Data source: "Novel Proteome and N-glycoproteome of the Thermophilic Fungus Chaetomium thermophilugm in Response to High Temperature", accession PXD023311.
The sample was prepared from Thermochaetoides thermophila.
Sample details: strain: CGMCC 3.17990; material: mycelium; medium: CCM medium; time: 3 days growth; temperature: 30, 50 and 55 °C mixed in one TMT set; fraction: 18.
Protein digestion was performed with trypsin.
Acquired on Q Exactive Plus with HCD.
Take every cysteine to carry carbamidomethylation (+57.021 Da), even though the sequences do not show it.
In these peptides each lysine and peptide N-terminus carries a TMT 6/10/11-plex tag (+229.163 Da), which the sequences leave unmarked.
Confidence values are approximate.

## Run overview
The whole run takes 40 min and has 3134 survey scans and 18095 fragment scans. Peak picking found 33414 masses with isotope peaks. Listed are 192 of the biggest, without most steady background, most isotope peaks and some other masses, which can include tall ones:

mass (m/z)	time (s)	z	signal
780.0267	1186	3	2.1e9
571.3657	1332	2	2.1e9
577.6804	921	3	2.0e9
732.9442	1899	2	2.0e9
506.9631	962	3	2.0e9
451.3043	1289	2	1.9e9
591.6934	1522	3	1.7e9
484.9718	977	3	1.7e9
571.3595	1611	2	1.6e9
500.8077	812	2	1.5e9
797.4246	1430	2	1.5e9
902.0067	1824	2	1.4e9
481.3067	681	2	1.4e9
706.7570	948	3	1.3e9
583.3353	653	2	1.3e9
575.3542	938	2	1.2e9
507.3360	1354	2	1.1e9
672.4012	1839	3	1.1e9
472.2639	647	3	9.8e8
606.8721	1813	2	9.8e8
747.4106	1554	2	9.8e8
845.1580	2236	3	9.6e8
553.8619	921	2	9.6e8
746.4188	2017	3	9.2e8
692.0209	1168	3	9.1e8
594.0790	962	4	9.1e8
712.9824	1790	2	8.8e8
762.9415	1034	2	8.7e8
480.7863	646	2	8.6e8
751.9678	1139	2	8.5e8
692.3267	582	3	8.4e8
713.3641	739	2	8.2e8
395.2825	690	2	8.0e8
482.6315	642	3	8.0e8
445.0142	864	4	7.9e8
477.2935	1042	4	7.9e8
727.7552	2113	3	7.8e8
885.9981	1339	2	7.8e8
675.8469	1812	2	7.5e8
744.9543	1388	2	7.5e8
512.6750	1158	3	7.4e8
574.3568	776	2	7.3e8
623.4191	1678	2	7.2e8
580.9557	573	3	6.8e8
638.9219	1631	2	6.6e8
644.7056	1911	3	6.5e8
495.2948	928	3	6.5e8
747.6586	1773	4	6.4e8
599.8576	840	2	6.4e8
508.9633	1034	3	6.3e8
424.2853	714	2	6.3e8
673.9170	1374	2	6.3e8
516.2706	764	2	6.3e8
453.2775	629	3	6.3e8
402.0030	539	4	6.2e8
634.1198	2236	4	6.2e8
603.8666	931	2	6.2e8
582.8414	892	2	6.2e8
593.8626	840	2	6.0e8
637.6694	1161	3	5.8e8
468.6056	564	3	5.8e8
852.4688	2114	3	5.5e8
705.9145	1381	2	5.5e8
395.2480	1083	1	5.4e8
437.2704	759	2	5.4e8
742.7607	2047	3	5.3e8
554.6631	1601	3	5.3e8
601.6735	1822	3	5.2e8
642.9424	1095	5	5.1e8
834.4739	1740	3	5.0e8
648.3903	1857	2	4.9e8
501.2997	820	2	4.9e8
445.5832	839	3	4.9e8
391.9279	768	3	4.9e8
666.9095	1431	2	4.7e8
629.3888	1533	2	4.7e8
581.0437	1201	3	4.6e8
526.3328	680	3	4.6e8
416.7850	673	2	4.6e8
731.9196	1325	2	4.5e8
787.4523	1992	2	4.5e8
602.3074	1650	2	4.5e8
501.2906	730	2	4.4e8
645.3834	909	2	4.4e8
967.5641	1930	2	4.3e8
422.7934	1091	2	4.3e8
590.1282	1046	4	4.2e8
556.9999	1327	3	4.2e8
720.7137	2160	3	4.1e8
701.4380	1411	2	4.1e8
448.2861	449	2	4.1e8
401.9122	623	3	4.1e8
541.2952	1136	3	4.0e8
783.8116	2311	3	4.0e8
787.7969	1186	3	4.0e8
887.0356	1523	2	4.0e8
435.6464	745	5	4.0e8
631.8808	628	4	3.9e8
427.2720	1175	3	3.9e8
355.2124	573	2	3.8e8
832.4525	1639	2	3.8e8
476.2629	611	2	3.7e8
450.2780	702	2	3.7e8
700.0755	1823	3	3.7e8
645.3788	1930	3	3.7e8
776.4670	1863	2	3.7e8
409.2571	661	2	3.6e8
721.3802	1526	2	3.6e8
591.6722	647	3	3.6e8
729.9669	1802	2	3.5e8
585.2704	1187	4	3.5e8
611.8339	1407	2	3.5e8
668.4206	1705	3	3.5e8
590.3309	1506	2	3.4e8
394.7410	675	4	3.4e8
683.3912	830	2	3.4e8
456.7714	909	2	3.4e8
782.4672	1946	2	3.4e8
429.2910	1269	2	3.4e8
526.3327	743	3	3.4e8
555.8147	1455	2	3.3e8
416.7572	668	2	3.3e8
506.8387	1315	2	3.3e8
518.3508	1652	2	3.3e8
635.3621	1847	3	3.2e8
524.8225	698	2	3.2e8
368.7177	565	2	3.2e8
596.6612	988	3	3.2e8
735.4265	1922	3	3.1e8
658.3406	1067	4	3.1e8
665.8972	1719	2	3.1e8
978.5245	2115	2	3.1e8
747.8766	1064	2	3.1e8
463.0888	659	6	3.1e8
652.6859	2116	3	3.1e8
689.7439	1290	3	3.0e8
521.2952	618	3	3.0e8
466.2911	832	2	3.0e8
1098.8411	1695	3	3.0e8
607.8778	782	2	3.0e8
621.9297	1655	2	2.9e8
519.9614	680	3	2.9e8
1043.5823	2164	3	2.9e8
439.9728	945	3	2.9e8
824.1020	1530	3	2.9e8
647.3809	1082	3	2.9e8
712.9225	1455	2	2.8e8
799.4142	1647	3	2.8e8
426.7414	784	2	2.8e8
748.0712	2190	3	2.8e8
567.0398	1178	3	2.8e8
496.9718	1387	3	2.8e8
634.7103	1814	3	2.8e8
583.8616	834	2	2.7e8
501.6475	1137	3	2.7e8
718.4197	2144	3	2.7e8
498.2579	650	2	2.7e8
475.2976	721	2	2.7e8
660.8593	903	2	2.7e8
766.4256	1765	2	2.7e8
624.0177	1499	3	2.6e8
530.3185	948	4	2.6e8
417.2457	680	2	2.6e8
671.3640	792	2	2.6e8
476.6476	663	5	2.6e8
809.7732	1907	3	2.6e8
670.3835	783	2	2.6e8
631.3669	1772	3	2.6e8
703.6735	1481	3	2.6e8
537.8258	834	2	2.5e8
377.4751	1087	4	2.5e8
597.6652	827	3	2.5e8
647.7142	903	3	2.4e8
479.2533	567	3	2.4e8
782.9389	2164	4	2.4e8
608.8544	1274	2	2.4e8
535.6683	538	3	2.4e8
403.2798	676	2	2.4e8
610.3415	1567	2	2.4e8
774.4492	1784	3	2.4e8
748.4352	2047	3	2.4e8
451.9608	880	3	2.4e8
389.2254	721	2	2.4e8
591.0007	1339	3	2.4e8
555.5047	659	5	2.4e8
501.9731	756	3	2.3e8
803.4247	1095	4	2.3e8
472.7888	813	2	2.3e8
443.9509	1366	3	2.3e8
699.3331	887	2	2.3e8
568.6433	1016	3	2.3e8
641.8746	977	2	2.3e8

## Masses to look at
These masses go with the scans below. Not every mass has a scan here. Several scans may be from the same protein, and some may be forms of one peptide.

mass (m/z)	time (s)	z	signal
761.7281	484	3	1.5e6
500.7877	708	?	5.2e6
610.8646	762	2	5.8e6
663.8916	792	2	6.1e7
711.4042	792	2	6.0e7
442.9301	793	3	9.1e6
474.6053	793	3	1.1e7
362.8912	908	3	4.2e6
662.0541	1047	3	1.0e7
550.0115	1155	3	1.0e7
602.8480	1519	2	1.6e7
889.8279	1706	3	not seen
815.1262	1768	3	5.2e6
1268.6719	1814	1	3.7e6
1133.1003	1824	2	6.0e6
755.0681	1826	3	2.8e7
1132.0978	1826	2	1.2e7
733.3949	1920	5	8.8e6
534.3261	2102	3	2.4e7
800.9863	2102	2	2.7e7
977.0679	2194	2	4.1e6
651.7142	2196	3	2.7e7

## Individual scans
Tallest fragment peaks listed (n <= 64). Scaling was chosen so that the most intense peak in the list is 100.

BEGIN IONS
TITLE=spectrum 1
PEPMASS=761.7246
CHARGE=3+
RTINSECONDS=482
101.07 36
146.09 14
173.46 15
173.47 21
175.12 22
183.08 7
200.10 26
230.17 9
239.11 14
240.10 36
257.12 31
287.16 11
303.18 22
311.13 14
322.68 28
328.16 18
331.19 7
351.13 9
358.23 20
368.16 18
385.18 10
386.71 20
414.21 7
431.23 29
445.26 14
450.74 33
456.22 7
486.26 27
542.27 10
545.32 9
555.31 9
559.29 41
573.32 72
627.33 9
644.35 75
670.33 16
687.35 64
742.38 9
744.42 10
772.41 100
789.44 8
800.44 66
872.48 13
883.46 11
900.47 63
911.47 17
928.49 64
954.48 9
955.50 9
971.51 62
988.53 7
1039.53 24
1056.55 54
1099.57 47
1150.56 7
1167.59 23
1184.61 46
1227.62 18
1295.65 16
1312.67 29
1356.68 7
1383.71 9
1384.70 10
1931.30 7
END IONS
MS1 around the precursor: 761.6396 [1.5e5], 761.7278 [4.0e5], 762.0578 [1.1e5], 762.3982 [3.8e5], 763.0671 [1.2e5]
Annotated peaks: imm. Q at 101.07, y1+ at 175.12, QA internal at 200.10, intact tag at 230.17, QQ internal at 257.12, y2+ at 303.18, QAQ internal at 328.16, b1+ at 358.23, QQQ internal at 385.18, y3-NH3+ at 414.21, y3+ at 431.23, b2+ at 445.26, QAQQ internal at 456.22, y4-NH3+ at 542.27, a3+ at 545.32, b3-H2O+ at 555.31, y4+ at 559.29, b3+ at 573.32, b4-NH3+ at 627.33, b4+ at 644.35, y5-NH3+ at 670.33, y5+ at 687.35, a5+ at 744.42, b5+ at 772.41, y6+ at 800.44, a6+ at 872.48, b6+ at 900.47, y7-NH3+ at 911.47, y7+ at 928.49, b7-NH3+ at 954.48, b7+ at 971.51, y8-NH3+ at 1039.53, y8+ at 1056.55, b8+ at 1099.57, y9-NH3+ at 1167.59, y9+ at 1184.61, b9+ at 1227.62, y10-NH3+ at 1295.65, y10+ at 1312.67, y11+ at 1383.71, y11+ M+1 at 1384.70
Possible peptides:
- QSQAQQAQQQQLQQQQR (prob. 0.90)
From: Transcription factor BYE1 (CTHT_0064100, G0SEK8, Chaetomium thermophilum)

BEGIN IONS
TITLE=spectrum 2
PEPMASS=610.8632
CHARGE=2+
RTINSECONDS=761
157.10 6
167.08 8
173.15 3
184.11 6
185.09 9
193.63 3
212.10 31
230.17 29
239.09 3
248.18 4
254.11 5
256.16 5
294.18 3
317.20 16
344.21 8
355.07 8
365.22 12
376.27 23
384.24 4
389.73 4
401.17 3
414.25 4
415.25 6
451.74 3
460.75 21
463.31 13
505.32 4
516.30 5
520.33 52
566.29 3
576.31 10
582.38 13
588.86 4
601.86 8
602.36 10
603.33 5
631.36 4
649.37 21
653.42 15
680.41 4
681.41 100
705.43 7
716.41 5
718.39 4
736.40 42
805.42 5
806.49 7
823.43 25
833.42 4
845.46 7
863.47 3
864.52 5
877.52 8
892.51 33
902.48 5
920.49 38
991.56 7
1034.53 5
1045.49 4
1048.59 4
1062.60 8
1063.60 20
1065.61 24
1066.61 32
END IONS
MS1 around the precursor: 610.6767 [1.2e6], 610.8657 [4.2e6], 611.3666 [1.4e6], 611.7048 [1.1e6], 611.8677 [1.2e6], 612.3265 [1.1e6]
Annotated peaks: intact tag at 230.17, b1+ at 344.21, y1+ at 376.27, b2+ at 415.25, y2+ at 505.32, b3+ at 516.30, prec-H2O++ at 601.86, prec-NH3++ at 602.36, b4+ at 603.33, y4+ at 705.43, b5+ at 716.41, y5+ at 806.49, b6+ at 845.46, y6+ at 877.52
Possible peptides:
- NATSLEK (prob. 0.90)
From: MMS19 nucleotide excision repair protein (CTHT_0009200, G0S092, Chaetomium thermophilum)

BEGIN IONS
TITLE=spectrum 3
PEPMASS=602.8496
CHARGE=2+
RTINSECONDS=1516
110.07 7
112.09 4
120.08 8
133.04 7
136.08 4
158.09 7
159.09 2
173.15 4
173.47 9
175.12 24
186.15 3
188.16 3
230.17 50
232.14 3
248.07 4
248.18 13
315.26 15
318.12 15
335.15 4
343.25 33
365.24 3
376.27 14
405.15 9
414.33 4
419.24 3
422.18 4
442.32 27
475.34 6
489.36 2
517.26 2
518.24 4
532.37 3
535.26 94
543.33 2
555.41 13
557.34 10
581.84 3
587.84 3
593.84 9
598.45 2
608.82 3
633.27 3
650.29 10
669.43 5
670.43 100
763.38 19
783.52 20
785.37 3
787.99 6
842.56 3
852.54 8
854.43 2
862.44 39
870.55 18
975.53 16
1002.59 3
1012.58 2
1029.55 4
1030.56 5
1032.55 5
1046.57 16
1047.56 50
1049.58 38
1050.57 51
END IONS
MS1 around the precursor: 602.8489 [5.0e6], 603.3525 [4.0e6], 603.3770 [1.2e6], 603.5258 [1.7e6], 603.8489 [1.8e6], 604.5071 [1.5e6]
Annotated peaks: imm. R-NH3 at 112.09, imm. C(cam) at 133.04, y1-NH3+ at 158.09, y1+ at 175.12, intact tag at 230.17, SC internal at 248.07, a1+ at 315.26, y2-NH3+ at 318.12, y2+ at 335.15, b1+ at 343.25, y3-NH3+ at 405.15, a2+ at 414.33, y3+ at 422.18, b2+ at 442.32, y4-H2O+ at 517.26, y4-NH3+ at 518.24, y4+ at 535.26, b3+ at 555.41, prec-H2O++ at 593.84, y5-NH3+ at 633.27, y5+ at 650.29, b4+ at 670.43, y6+ at 763.38, b5+ at 783.52, a6+ at 842.56, b6-H2O+ at 852.54, y7+ at 862.44, b6+ at 870.55, b7-H2O+ at 1012.58
Possible peptides:
- LVIDLSCR (prob. 0.99)
From: 1-(5-phosphoribosyl)-5-[(5-phosphoribosylamino)methylideneamino] imidazole-4-carboxamide isomerase (CTHT_0024590, G0S5F2, Chaetomium thermophilum)

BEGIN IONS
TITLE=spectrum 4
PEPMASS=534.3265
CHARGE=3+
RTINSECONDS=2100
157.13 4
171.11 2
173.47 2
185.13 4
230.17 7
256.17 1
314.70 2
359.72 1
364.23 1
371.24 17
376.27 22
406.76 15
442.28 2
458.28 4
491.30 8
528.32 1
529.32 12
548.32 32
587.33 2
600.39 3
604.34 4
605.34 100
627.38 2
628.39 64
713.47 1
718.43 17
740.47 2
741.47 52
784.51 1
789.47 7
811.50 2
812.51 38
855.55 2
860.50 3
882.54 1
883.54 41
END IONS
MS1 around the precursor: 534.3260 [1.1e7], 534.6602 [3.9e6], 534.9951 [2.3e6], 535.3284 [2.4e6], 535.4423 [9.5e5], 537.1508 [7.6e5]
Annotated peaks: LA-CO internal at 157.13, AV internal at 171.11, LA internal at 185.13, intact tag at 230.17, LAA internal at 256.17, y5++ at 359.72, y1+ at 376.27, b2+ at 458.28, y2+ at 491.30, prec-H2O+++ at 528.32, b3+ at 529.32, y3+ at 548.32, y4-H2O+ at 587.33, a4+ at 600.39, y4+ at 605.34, b4+ at 628.39, a5+ at 713.47, y5+ at 718.43, b5+ at 741.47, a6+ at 784.51, y6+ at 789.47, b6+ at 812.51, a7+ at 855.55, y7+ at 860.50, b7+ at 883.54
Possible peptides:
- LDAVLAALGGDK (prob. 0.99)
From: 1-(5-phosphoribosyl)-5-[(5-phosphoribosylamino)methylideneamino] imidazole-4-carboxamide isomerase (CTHT_0024590, G0S5F2, Chaetomium thermophilum)

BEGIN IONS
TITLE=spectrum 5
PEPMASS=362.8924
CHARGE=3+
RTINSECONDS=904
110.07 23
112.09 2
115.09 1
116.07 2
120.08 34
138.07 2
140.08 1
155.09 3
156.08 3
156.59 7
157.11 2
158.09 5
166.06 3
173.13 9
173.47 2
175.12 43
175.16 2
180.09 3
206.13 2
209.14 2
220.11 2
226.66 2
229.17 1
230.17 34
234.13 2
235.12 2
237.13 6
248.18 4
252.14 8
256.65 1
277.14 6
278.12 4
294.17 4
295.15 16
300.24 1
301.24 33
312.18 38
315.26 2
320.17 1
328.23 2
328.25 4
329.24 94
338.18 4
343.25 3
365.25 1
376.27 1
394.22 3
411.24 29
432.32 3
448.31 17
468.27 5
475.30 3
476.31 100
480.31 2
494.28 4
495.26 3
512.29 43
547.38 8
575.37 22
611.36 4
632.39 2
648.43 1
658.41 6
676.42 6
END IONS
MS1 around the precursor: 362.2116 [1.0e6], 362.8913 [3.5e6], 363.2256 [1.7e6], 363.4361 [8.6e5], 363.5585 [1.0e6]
Annotated peaks: imm. H at 110.07, imm. R-NH3 at 112.09, imm. F at 120.08, y2++ at 156.59, y1-H2O+ at 157.11, y1-NH3+ at 158.09, y1+ at 175.12, y3++ at 206.13, VH-CO internal at 209.14, intact tag at 230.17, VH internal at 237.13, y4++ at 256.65, y2-H2O+ at 294.17, y2-NH3+ at 295.15, a1+ at 301.24, y2+ at 312.18, TVH-H2O internal at 320.17, b1+ at 329.24, TVH internal at 338.18, y3-NH3+ at 394.22, y3+ at 411.24, a2+ at 448.31, b2+ at 476.31, y4-H2O+ at 494.28, y4-NH3+ at 495.26, y4+ at 512.29, a3+ at 547.38, b3+ at 575.37, y5+ at 611.36, a4+ at 648.43, b4-H2O+ at 658.41, b4+ at 676.42
Possible peptides:
- VFVTVHR (prob. 0.99)
From: Cholesterol oxidase (CTHT_0027980, G0S7F7, Chaetomium thermophilum)

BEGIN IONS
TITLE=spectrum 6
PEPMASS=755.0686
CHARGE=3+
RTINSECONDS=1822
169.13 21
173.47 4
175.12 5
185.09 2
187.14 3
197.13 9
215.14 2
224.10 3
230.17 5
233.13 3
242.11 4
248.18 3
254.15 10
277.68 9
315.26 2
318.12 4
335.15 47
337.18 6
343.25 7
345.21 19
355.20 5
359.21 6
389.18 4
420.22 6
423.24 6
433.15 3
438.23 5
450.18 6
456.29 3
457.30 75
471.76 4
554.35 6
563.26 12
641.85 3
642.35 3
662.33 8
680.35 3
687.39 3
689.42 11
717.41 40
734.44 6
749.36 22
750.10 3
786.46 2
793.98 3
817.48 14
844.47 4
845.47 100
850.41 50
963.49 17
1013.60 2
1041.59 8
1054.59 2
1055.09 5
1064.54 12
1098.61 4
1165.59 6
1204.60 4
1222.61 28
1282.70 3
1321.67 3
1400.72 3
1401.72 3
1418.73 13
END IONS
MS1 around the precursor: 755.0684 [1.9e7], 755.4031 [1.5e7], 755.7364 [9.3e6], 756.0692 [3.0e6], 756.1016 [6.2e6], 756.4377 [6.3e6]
Annotated peaks: PV-CO internal at 169.13, y1+ at 175.12, TI-CO internal at 187.14, PV internal at 197.13, TI internal at 215.14, intact tag at 230.17, PVG internal at 254.15, a1+ at 315.26, y2-NH3+ at 318.12, y2+ at 335.15, b1+ at 343.25, PVGT internal at 355.20, PYQ internal at 389.18, y3-NH3+ at 433.15, y3+ at 450.18, b2+ at 457.30, b3+ at 554.35, y4+ at 563.26, y5+ at 662.33, a4+ at 689.42, b4+ at 717.41, y6+ at 749.36, a5+ at 817.48, b5+ at 845.47, y7+ at 850.41, y8+ at 963.49, a7+ at 1013.60, b7+ at 1041.59, y9+ at 1064.54, b8+ at 1098.61, y10+ at 1165.59, y11-H2O+ at 1204.60, y11+ at 1222.61, b10-H2O+ at 1282.70, y12+ at 1321.67, y13-H2O+ at 1400.72, y13-H2O+ M+1 at 1401.72, y13+ at 1418.73
Possible peptides:
- INPYQPVGTTITSVIDCR (prob. 0.99)
From: Cholesterol oxidase (CTHT_0027980, G0S7F7, Chaetomium thermophilum)

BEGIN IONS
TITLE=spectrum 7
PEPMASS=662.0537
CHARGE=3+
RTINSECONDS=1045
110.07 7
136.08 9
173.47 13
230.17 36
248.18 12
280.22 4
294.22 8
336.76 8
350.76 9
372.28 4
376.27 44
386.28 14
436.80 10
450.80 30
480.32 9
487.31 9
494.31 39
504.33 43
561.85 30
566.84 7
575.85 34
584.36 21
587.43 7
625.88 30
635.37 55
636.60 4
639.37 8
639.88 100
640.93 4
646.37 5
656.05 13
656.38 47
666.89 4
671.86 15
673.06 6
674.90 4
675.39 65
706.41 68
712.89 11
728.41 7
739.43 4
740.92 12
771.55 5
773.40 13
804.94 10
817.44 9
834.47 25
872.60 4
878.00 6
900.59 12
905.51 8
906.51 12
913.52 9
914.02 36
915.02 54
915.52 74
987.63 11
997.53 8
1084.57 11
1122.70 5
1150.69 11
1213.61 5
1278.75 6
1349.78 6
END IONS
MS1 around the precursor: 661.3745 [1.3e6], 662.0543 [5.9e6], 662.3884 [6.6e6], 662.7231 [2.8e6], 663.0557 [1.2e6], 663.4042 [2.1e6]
Annotated peaks: imm. Y at 136.08, intact tag at 230.17, b1++ at 294.22, b2++ at 350.76, y1+ at 376.27, b3++ at 386.28, b4++ at 450.80, y2-NH3+ at 487.31, b5++ at 494.31, y2+ at 504.33, b6-H2O++ at 566.84, b6++ at 575.85, b1+ at 587.43, y3+ at 635.37, b7++ at 639.88, prec-H2O+++ at 656.05, prec-NH3+++ at 656.38, b8-NH3++ at 666.89, b8++ at 675.39, y4+ at 706.41, b9++ at 740.92, b3+ at 771.55, b10++ at 804.94, y5-NH3+ at 817.44, y5+ at 834.47, a4+ at 872.60, b4+ at 900.59, b5+ at 987.63, y6+ at 997.53, y7+ at 1084.57, b6+ at 1150.69, y8+ at 1213.61, b7+ at 1278.75, b8+ at 1349.78
Possible peptides:
- KLAESYQAMQK (prob. 0.99)
From: Nascent polypeptide-associated complex subunit beta (CTHT_0014390, G0S1Q0, Chaetomium thermophilum)

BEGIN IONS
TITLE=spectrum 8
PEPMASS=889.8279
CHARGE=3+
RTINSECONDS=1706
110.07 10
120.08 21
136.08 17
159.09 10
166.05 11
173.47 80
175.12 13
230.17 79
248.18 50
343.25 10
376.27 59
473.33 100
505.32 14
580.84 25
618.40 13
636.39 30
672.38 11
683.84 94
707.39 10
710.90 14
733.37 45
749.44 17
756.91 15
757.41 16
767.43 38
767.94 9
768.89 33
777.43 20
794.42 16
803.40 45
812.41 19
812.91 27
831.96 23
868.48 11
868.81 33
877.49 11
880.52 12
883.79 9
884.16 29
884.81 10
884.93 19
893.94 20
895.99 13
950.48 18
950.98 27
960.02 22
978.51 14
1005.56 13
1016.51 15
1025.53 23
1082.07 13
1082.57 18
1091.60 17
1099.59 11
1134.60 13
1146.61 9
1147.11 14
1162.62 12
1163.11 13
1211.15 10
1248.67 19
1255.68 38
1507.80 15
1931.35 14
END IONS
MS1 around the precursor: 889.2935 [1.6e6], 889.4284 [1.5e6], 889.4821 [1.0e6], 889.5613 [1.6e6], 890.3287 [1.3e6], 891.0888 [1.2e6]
Annotated peaks: imm. Y at 136.08, intact tag at 230.17, b1+ at 343.25, y1+ at 376.27, y2+ at 505.32, b6++ at 580.84, y3+ at 618.40, b4+ at 672.38, b8++ at 710.90, y4+ at 749.44, b9++ at 767.43, b5+ at 803.40, b10++ at 831.96, y5+ at 877.49, prec-NH3+++ at 884.16, b11++ at 895.99, b12++ at 960.02, y6+ at 1005.56, b13++ at 1025.53, b14++ at 1082.07, b14++ M+1 at 1082.57, y7+ at 1134.60, b15++ at 1146.61, b15++ M+1 at 1147.11, y15++ at 1163.11, y10+ at 1507.80
Possible peptides:
- IEAEMKPYLEQQMIEK (prob. 0.99)
From: Mitochondrial import inner membrane translocase subunit TIM16 (CTHT_0044620, G0S956, Chaetomium thermophilum)

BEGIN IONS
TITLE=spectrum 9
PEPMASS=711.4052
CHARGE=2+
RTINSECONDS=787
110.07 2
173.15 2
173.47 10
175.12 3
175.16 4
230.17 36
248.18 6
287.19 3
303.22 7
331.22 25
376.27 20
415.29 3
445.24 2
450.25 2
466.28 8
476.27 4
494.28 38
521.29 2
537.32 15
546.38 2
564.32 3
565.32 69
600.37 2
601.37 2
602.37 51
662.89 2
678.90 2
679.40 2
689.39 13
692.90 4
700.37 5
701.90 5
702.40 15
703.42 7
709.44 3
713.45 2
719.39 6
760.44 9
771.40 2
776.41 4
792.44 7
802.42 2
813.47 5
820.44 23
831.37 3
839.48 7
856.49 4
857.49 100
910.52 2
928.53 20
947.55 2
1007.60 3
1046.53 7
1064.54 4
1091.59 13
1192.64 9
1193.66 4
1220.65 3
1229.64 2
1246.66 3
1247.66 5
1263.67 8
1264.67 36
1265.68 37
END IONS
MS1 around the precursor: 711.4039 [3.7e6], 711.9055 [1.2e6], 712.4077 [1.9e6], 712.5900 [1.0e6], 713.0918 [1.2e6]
Annotated peaks: intact tag at 230.17, a1+ at 303.22, b1+ at 331.22, y1+ at 376.27, a2+ at 466.28, b2-H2O+ at 476.27, b2+ at 494.28, a3+ at 537.32, b3+ at 565.32, y3+ at 602.37, prec-H2O++ at 702.40, y4+ at 703.42, b5+ at 719.39, y5+ at 760.44, a6+ at 792.44, b6-H2O+ at 802.42, b6+ at 820.44, y6-H2O+ at 839.48, y6+ at 857.49, y7-H2O+ at 910.52, y7+ at 928.53, b8+ at 1046.53, y8+ at 1091.59
Possible peptides:
- TYAPGTPEK (prob. 0.99)
From: Cholesterol oxidase (CTHT_0027980, G0S7F7, Chaetomium thermophilum)

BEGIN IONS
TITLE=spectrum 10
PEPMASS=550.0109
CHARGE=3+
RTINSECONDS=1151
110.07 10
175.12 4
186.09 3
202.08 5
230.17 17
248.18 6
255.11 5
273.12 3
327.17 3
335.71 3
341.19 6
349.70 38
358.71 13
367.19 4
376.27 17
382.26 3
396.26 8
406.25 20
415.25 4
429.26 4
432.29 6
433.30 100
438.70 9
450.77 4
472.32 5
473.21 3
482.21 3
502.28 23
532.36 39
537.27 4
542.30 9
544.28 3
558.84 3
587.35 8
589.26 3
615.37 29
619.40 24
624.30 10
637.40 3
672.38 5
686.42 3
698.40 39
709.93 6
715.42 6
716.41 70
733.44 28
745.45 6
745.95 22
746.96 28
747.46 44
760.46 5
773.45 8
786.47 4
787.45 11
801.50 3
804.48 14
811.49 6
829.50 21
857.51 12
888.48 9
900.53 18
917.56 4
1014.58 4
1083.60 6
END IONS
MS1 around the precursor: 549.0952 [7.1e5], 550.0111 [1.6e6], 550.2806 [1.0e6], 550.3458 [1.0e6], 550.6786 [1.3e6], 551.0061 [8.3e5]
Annotated peaks: intact tag at 230.17, y1+ at 376.27, b3++ at 396.26, y6++ at 429.26, y3+ at 532.36, b6++ at 558.84, b7++ at 587.35, y5+ at 760.46, y6+ at 857.51
Possible peptides:
- GFKPPMGVK (prob. 0.90)
From: MMS19 nucleotide excision repair protein (CTHT_0009200, G0S092, Chaetomium thermophilum)

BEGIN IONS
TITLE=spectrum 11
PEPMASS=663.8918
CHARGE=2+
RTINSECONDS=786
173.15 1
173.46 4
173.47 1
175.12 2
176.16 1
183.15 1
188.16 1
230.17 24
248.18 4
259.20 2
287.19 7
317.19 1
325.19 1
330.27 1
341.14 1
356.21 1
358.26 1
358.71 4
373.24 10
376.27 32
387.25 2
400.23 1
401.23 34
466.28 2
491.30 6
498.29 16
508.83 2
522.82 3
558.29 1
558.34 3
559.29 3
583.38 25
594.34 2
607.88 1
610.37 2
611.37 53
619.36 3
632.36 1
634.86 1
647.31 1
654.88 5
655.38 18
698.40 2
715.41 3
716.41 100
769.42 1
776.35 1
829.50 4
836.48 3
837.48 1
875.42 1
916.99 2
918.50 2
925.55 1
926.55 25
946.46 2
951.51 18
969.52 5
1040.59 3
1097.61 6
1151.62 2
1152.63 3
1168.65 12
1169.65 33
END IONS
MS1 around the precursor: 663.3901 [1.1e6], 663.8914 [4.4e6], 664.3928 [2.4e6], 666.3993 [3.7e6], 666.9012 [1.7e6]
Annotated peaks: intact tag at 230.17, a1+ at 259.20, b1+ at 287.19, NPI internal at 325.19, PQD internal at 341.14, y1-H2O+ at 358.26, y4++ at 358.71, a2+ at 373.24, y1+ at 376.27, b2+ at 401.23, y2+ at 491.30, b3+ at 498.29, a4+ at 583.38, b4-NH3+ at 594.34, b4+ at 611.37, y3+ at 619.36, prec-H2O++ at 654.88, prec-NH3++ at 655.38, y4-H2O+ at 698.40, y4+ at 716.41, y5+ at 829.50, b6+ at 836.48, y6+ at 926.55, b7+ at 951.51, y7+ at 1040.59
Possible peptides:
- GNPIPQDK (prob. 0.99)
From: Fatty acid hydroxylase domain-containing protein (CTHT_0019590, G0S343, Chaetomium thermophilum)

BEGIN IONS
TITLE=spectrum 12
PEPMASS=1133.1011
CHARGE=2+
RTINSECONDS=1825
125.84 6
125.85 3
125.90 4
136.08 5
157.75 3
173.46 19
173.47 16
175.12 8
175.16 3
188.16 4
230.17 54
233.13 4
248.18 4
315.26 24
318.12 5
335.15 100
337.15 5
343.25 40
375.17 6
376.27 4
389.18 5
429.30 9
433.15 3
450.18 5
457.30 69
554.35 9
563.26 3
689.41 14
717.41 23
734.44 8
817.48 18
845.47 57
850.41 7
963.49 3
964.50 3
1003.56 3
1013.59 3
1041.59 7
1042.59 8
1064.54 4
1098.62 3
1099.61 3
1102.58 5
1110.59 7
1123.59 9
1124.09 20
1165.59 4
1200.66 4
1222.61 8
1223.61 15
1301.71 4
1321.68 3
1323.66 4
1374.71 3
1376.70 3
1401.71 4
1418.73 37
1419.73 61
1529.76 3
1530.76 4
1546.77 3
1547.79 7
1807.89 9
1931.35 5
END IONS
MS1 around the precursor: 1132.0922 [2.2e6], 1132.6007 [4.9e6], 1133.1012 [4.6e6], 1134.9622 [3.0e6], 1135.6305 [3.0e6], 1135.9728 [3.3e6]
Annotated peaks: imm. Y at 136.08, y1+ at 175.12, intact tag at 230.17, a1+ at 315.26, y2-NH3+ at 318.12, y2+ at 335.15, b1+ at 343.25, NPY internal at 375.17, PYQ internal at 389.18, a2+ at 429.30, y3-NH3+ at 433.15, y3+ at 450.18, b2+ at 457.30, b3+ at 554.35, y4+ at 563.26, a4+ at 689.41, b4+ at 717.41, a5+ at 817.48, b5+ at 845.47, y7+ at 850.41, y8+ at 963.49, y8+ M+1 at 964.50, b7+ at 1041.59, b7+ M+1 at 1042.59, y9+ at 1064.54, b8+ at 1098.62, prec-NH3++ at 1123.59, prec-NH3++ M+1 at 1124.09, y10+ at 1165.59, y11+ at 1222.61, y11+ M+1 at 1223.61, y12+ at 1321.68, y13-NH3+ at 1401.71, y13+ at 1418.73, y13+ M+1 at 1419.73, y14-NH3+ at 1529.76, y14-NH3+ M+1 at 1530.76, y14+ at 1546.77
Possible peptides:
- INPYQPVGTTITSVIDCR with an M+2 precursor (prob. 0.99)
From: Cholesterol oxidase (CTHT_0027980, G0S7F7, Chaetomium thermophilum)

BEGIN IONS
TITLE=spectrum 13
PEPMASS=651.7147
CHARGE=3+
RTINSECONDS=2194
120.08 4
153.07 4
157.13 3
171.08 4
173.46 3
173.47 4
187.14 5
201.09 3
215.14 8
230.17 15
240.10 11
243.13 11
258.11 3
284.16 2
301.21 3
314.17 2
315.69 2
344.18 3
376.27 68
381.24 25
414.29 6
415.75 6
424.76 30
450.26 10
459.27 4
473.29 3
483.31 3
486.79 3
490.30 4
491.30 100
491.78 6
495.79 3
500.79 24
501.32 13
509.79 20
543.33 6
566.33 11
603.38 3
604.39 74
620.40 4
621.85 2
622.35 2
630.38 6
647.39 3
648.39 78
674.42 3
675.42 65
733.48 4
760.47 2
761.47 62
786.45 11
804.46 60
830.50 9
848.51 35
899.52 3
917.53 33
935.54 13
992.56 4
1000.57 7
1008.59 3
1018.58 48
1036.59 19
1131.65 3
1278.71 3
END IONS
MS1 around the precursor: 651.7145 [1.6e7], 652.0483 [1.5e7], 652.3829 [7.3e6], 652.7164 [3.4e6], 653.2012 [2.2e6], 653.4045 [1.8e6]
Annotated peaks: imm. F at 120.08, TL-CO internal at 187.14, EA internal at 201.09, TL internal at 215.14, intact tag at 230.17, LE internal at 243.13, b1+ at 301.21, LEA internal at 314.17, TLE internal at 344.18, y1+ at 376.27, b2+ at 414.29, y2-H2O+ at 473.29, b3-H2O+ at 483.31, y2+ at 491.30, b3+ at 501.32, y3+ at 604.39, a4+ at 620.40, b4-H2O+ at 630.38, b4+ at 648.39, y4+ at 675.42, a5+ at 733.48, b5+ at 761.47, y5-H2O+ at 786.45, y5+ at 804.46, b6-H2O+ at 830.50, b6+ at 848.51, b7+ at 935.54, a8+ at 1008.59, b8-H2O+ at 1018.58, b8+ at 1036.59, b9-H2O+ at 1131.65, b10+ at 1278.71
Possible peptides:
- ALSFLSSTLEALDK (prob. 0.99)
From: MMS19 nucleotide excision repair protein (CTHT_0009200, G0S092, Chaetomium thermophilum)

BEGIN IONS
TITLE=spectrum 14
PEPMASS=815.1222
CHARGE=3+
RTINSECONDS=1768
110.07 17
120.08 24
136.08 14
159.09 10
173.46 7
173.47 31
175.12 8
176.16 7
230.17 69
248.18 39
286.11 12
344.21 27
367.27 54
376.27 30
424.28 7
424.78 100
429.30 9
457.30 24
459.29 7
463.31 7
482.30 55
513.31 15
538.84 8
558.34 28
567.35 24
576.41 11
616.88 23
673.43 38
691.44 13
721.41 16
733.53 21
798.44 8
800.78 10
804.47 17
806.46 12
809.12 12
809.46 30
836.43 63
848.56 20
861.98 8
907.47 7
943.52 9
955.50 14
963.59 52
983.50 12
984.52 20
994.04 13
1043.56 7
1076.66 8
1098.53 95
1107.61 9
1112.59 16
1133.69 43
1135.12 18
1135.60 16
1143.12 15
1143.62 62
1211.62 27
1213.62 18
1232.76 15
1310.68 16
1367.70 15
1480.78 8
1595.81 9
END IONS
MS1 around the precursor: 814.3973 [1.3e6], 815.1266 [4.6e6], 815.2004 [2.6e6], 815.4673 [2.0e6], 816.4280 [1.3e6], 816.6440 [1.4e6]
Annotated peaks: imm. F at 120.08, imm. Y at 136.08, intact tag at 230.17, b1+ at 344.21, y2++ at 367.27, y1+ at 376.27, y3++ at 424.78, a2+ at 429.30, b2+ at 457.30, y4++ at 482.30, y5++ at 538.84, b3+ at 558.34, y6++ at 567.35, y7++ at 616.88, y8++ at 673.43, b4+ at 721.41, y2+ at 733.53, y10++ at 804.47, prec-H2O+++ at 809.12, prec-H2O+++ M+1 at 809.46, b5+ at 836.43, y3+ at 848.56, y11++ at 861.98, y12++ at 943.52, y4+ at 963.59, b6+ at 983.50, y13++ at 994.04, b7+ at 1098.53, y6+ at 1133.69, b8+ at 1211.62, y7+ at 1232.76, b9+ at 1310.68, b10+ at 1367.70, b11+ at 1480.78, b12+ at 1595.81
Possible peptides:
- NLTYDFDIVGIN[Deamidated]DKK (prob. 0.99)
From: Cholesterol oxidase (CTHT_0027980, G0S7F7, Chaetomium thermophilum)

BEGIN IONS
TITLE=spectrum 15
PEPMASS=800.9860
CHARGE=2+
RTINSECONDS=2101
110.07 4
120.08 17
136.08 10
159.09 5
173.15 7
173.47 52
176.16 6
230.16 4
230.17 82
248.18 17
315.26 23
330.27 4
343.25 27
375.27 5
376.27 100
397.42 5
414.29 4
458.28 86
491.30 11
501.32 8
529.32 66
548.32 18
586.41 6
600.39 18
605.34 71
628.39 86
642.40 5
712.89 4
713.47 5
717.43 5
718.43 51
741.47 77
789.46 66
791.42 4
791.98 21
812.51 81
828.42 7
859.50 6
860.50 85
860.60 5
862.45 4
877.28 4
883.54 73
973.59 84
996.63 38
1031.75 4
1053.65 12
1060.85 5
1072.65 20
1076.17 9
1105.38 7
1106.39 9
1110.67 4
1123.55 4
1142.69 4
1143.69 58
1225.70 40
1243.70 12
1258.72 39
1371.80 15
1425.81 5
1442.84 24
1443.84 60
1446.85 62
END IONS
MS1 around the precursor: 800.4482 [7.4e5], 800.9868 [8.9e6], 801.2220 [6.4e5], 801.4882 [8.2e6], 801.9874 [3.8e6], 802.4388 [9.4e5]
The same neutral mass as scan 4, in a different charge state and at about the same time. The peaks in common include that scan's b7+, y1+, y2+, y3+, y4+, y5+, y6+ and y7+.
Annotated peaks: intact tag at 230.17, a1+ at 315.26, b1+ at 343.25, y1+ at 376.27, b2+ at 458.28, y2+ at 491.30, a3+ at 501.32, b3+ at 529.32, y3+ at 548.32, a4+ at 600.39, y4+ at 605.34, b4+ at 628.39, a5+ at 713.47, y5+ at 718.43, b5+ at 741.47, y6+ at 789.46, prec-H2O++ at 791.98, b6+ at 812.51, y7+ at 860.50, b7+ at 883.54, y8+ at 973.59, b8+ at 996.63, b9+ at 1053.65, y9+ at 1072.65, b10+ at 1110.67, y10+ at 1143.69, b11+ at 1225.70, y11+ at 1258.72
Possible peptides:
- LDAVLAALGGDK (prob. 0.99)
From: 1-(5-phosphoribosyl)-5-[(5-phosphoribosylamino)methylideneamino] imidazole-4-carboxamide isomerase (CTHT_0024590, G0S5F2, Chaetomium thermophilum)

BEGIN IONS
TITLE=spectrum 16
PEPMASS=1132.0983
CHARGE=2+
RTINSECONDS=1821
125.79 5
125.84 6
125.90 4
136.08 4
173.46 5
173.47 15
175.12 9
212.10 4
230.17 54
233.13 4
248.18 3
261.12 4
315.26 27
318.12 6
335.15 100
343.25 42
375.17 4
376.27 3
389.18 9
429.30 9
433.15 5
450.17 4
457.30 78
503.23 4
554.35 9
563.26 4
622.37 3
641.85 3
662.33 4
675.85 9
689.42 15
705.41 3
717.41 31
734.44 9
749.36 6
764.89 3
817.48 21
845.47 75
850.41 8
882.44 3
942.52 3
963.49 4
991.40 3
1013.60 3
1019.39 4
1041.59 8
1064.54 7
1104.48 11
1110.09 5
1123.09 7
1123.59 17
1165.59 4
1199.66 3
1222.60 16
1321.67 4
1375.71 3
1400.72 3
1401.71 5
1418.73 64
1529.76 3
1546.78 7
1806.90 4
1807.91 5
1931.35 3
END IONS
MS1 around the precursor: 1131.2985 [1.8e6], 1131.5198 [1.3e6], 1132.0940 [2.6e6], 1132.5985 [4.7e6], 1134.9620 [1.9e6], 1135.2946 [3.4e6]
Same neutral mass as scan 6, at another charge and at about the same time. Shared peaks include scan 6's y6+, y7+, y8+, y9+, y10+, y11+, y12+ and y13+.
Annotated peaks: imm. Y at 136.08, y1+ at 175.12, NP internal at 212.10, intact tag at 230.17, PY-CO internal at 233.13, PY internal at 261.12, a1+ at 315.26, y2-NH3+ at 318.12, y2+ at 335.15, b1+ at 343.25, NPY internal at 375.17, PYQ internal at 389.18, a2+ at 429.30, y3-NH3+ at 433.15, y3+ at 450.17, b2+ at 457.30, NPYQ internal at 503.23, b3+ at 554.35, y4+ at 563.26, y5+ at 662.33, a4+ at 689.42, b4+ at 717.41, y6+ at 749.36, y14-H2O++ at 764.89, a5+ at 817.48, b5+ at 845.47, y7+ at 850.41, b6+ at 942.52, y8+ at 963.49, a7+ at 1013.60, b7+ at 1041.59, y9+ at 1064.54, prec-H2O++ at 1123.09, prec-NH3++ at 1123.59, y10+ at 1165.59, b9+ at 1199.66, y11+ at 1222.60, y12+ at 1321.67, y13-H2O+ at 1400.72, y13-NH3+ at 1401.71, y13+ at 1418.73, y14-NH3+ at 1529.76, y14+ at 1546.78, y16+ at 1806.90, y16+ M+1 at 1807.91
Possible peptides:
- INPYQPVGTTITSVIDCR (prob. 0.99)
From: Cholesterol oxidase (CTHT_0027980, G0S7F7, Chaetomium thermophilum)

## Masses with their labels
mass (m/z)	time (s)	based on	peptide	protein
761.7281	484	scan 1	QSQAQQAQQQQLQQQQR	Transcription factor BYE1 (G0SEK8)
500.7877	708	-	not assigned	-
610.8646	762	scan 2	NATSLEK	MMS19 nucleotide excision repair protein (G0S092)
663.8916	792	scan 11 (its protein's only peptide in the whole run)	GNPIPQDK	Fatty acid hydroxylase domain-containing protein (G0S343) (rests on one peptide)
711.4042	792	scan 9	TYAPGTPEK	Cholesterol oxidase (G0S7F7)
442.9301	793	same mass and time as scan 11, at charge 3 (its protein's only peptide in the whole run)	GNPIPQDK	Fatty acid hydroxylase domain-containing protein (G0S343) (rests on one peptide)
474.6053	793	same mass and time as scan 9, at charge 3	TYAPGTPEK	Cholesterol oxidase (G0S7F7)
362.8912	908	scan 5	VFVTVHR	Cholesterol oxidase (G0S7F7)
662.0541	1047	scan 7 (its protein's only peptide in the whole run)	KLAESYQAMQK	Nascent polypeptide-associated complex subunit beta (G0S1Q0) (rests on one peptide)
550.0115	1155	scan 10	GFKPPMGVK	MMS19 nucleotide excision repair protein (G0S092)
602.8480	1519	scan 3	LVIDLSCR	1-(5-phosphoribosyl)-5-[(5-phosphoribosylamino)methylideneamino] imidazole-4-carboxamide isomerase (G0S5F2)
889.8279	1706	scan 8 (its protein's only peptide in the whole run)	IEAEMKPYLEQQMIEK	Mitochondrial import inner membrane translocase subunit TIM16 (G0S956) (rests on one peptide)
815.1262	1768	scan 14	NLTYDFDIVGIN[Deamidated]DKK	Cholesterol oxidase (G0S7F7)
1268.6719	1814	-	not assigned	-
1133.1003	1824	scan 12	INPYQPVGTTITSVIDCR with an M+2 precursor	Cholesterol oxidase (G0S7F7)
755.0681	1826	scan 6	INPYQPVGTTITSVIDCR	Cholesterol oxidase (G0S7F7)
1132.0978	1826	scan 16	INPYQPVGTTITSVIDCR	Cholesterol oxidase (G0S7F7)
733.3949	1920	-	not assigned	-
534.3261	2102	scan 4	LDAVLAALGGDK	1-(5-phosphoribosyl)-5-[(5-phosphoribosylamino)methylideneamino] imidazole-4-carboxamide isomerase (G0S5F2)
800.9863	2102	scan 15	LDAVLAALGGDK	1-(5-phosphoribosyl)-5-[(5-phosphoribosylamino)methylideneamino] imidazole-4-carboxamide isomerase (G0S5F2)
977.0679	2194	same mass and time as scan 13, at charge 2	ALSFLSSTLEALDK	MMS19 nucleotide excision repair protein (G0S092)
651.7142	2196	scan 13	ALSFLSSTLEALDK	MMS19 nucleotide excision repair protein (G0S092)

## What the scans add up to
- Scans 2, 10 and 13: 3 peptides of MMS19 nucleotide excision repair protein (CTHT_0009200, G0S092, Chaetomium thermophilum). These scans cover residues 105-118, 180-188 and 958-964 of its 1228 residues.
- Scans 3, 4 and 15: 2 peptides of 1-(5-phosphoribosyl)-5-[(5-phosphoribosylamino)methylideneamino] imidazole-4-carboxamide isomerase (CTHT_0024590, G0S5F2, Chaetomium thermophilum). These scans cover residues 118-129 and 132-139 of its 270 residues.
- Scans 5, 6, 9, 12, 14 and 16: 4 peptides of Cholesterol oxidase (CTHT_0027980, G0S7F7, Chaetomium thermophilum). These scans cover residues 96-104, 456-473, 841-855 and 1049-1055 of its 1364 residues.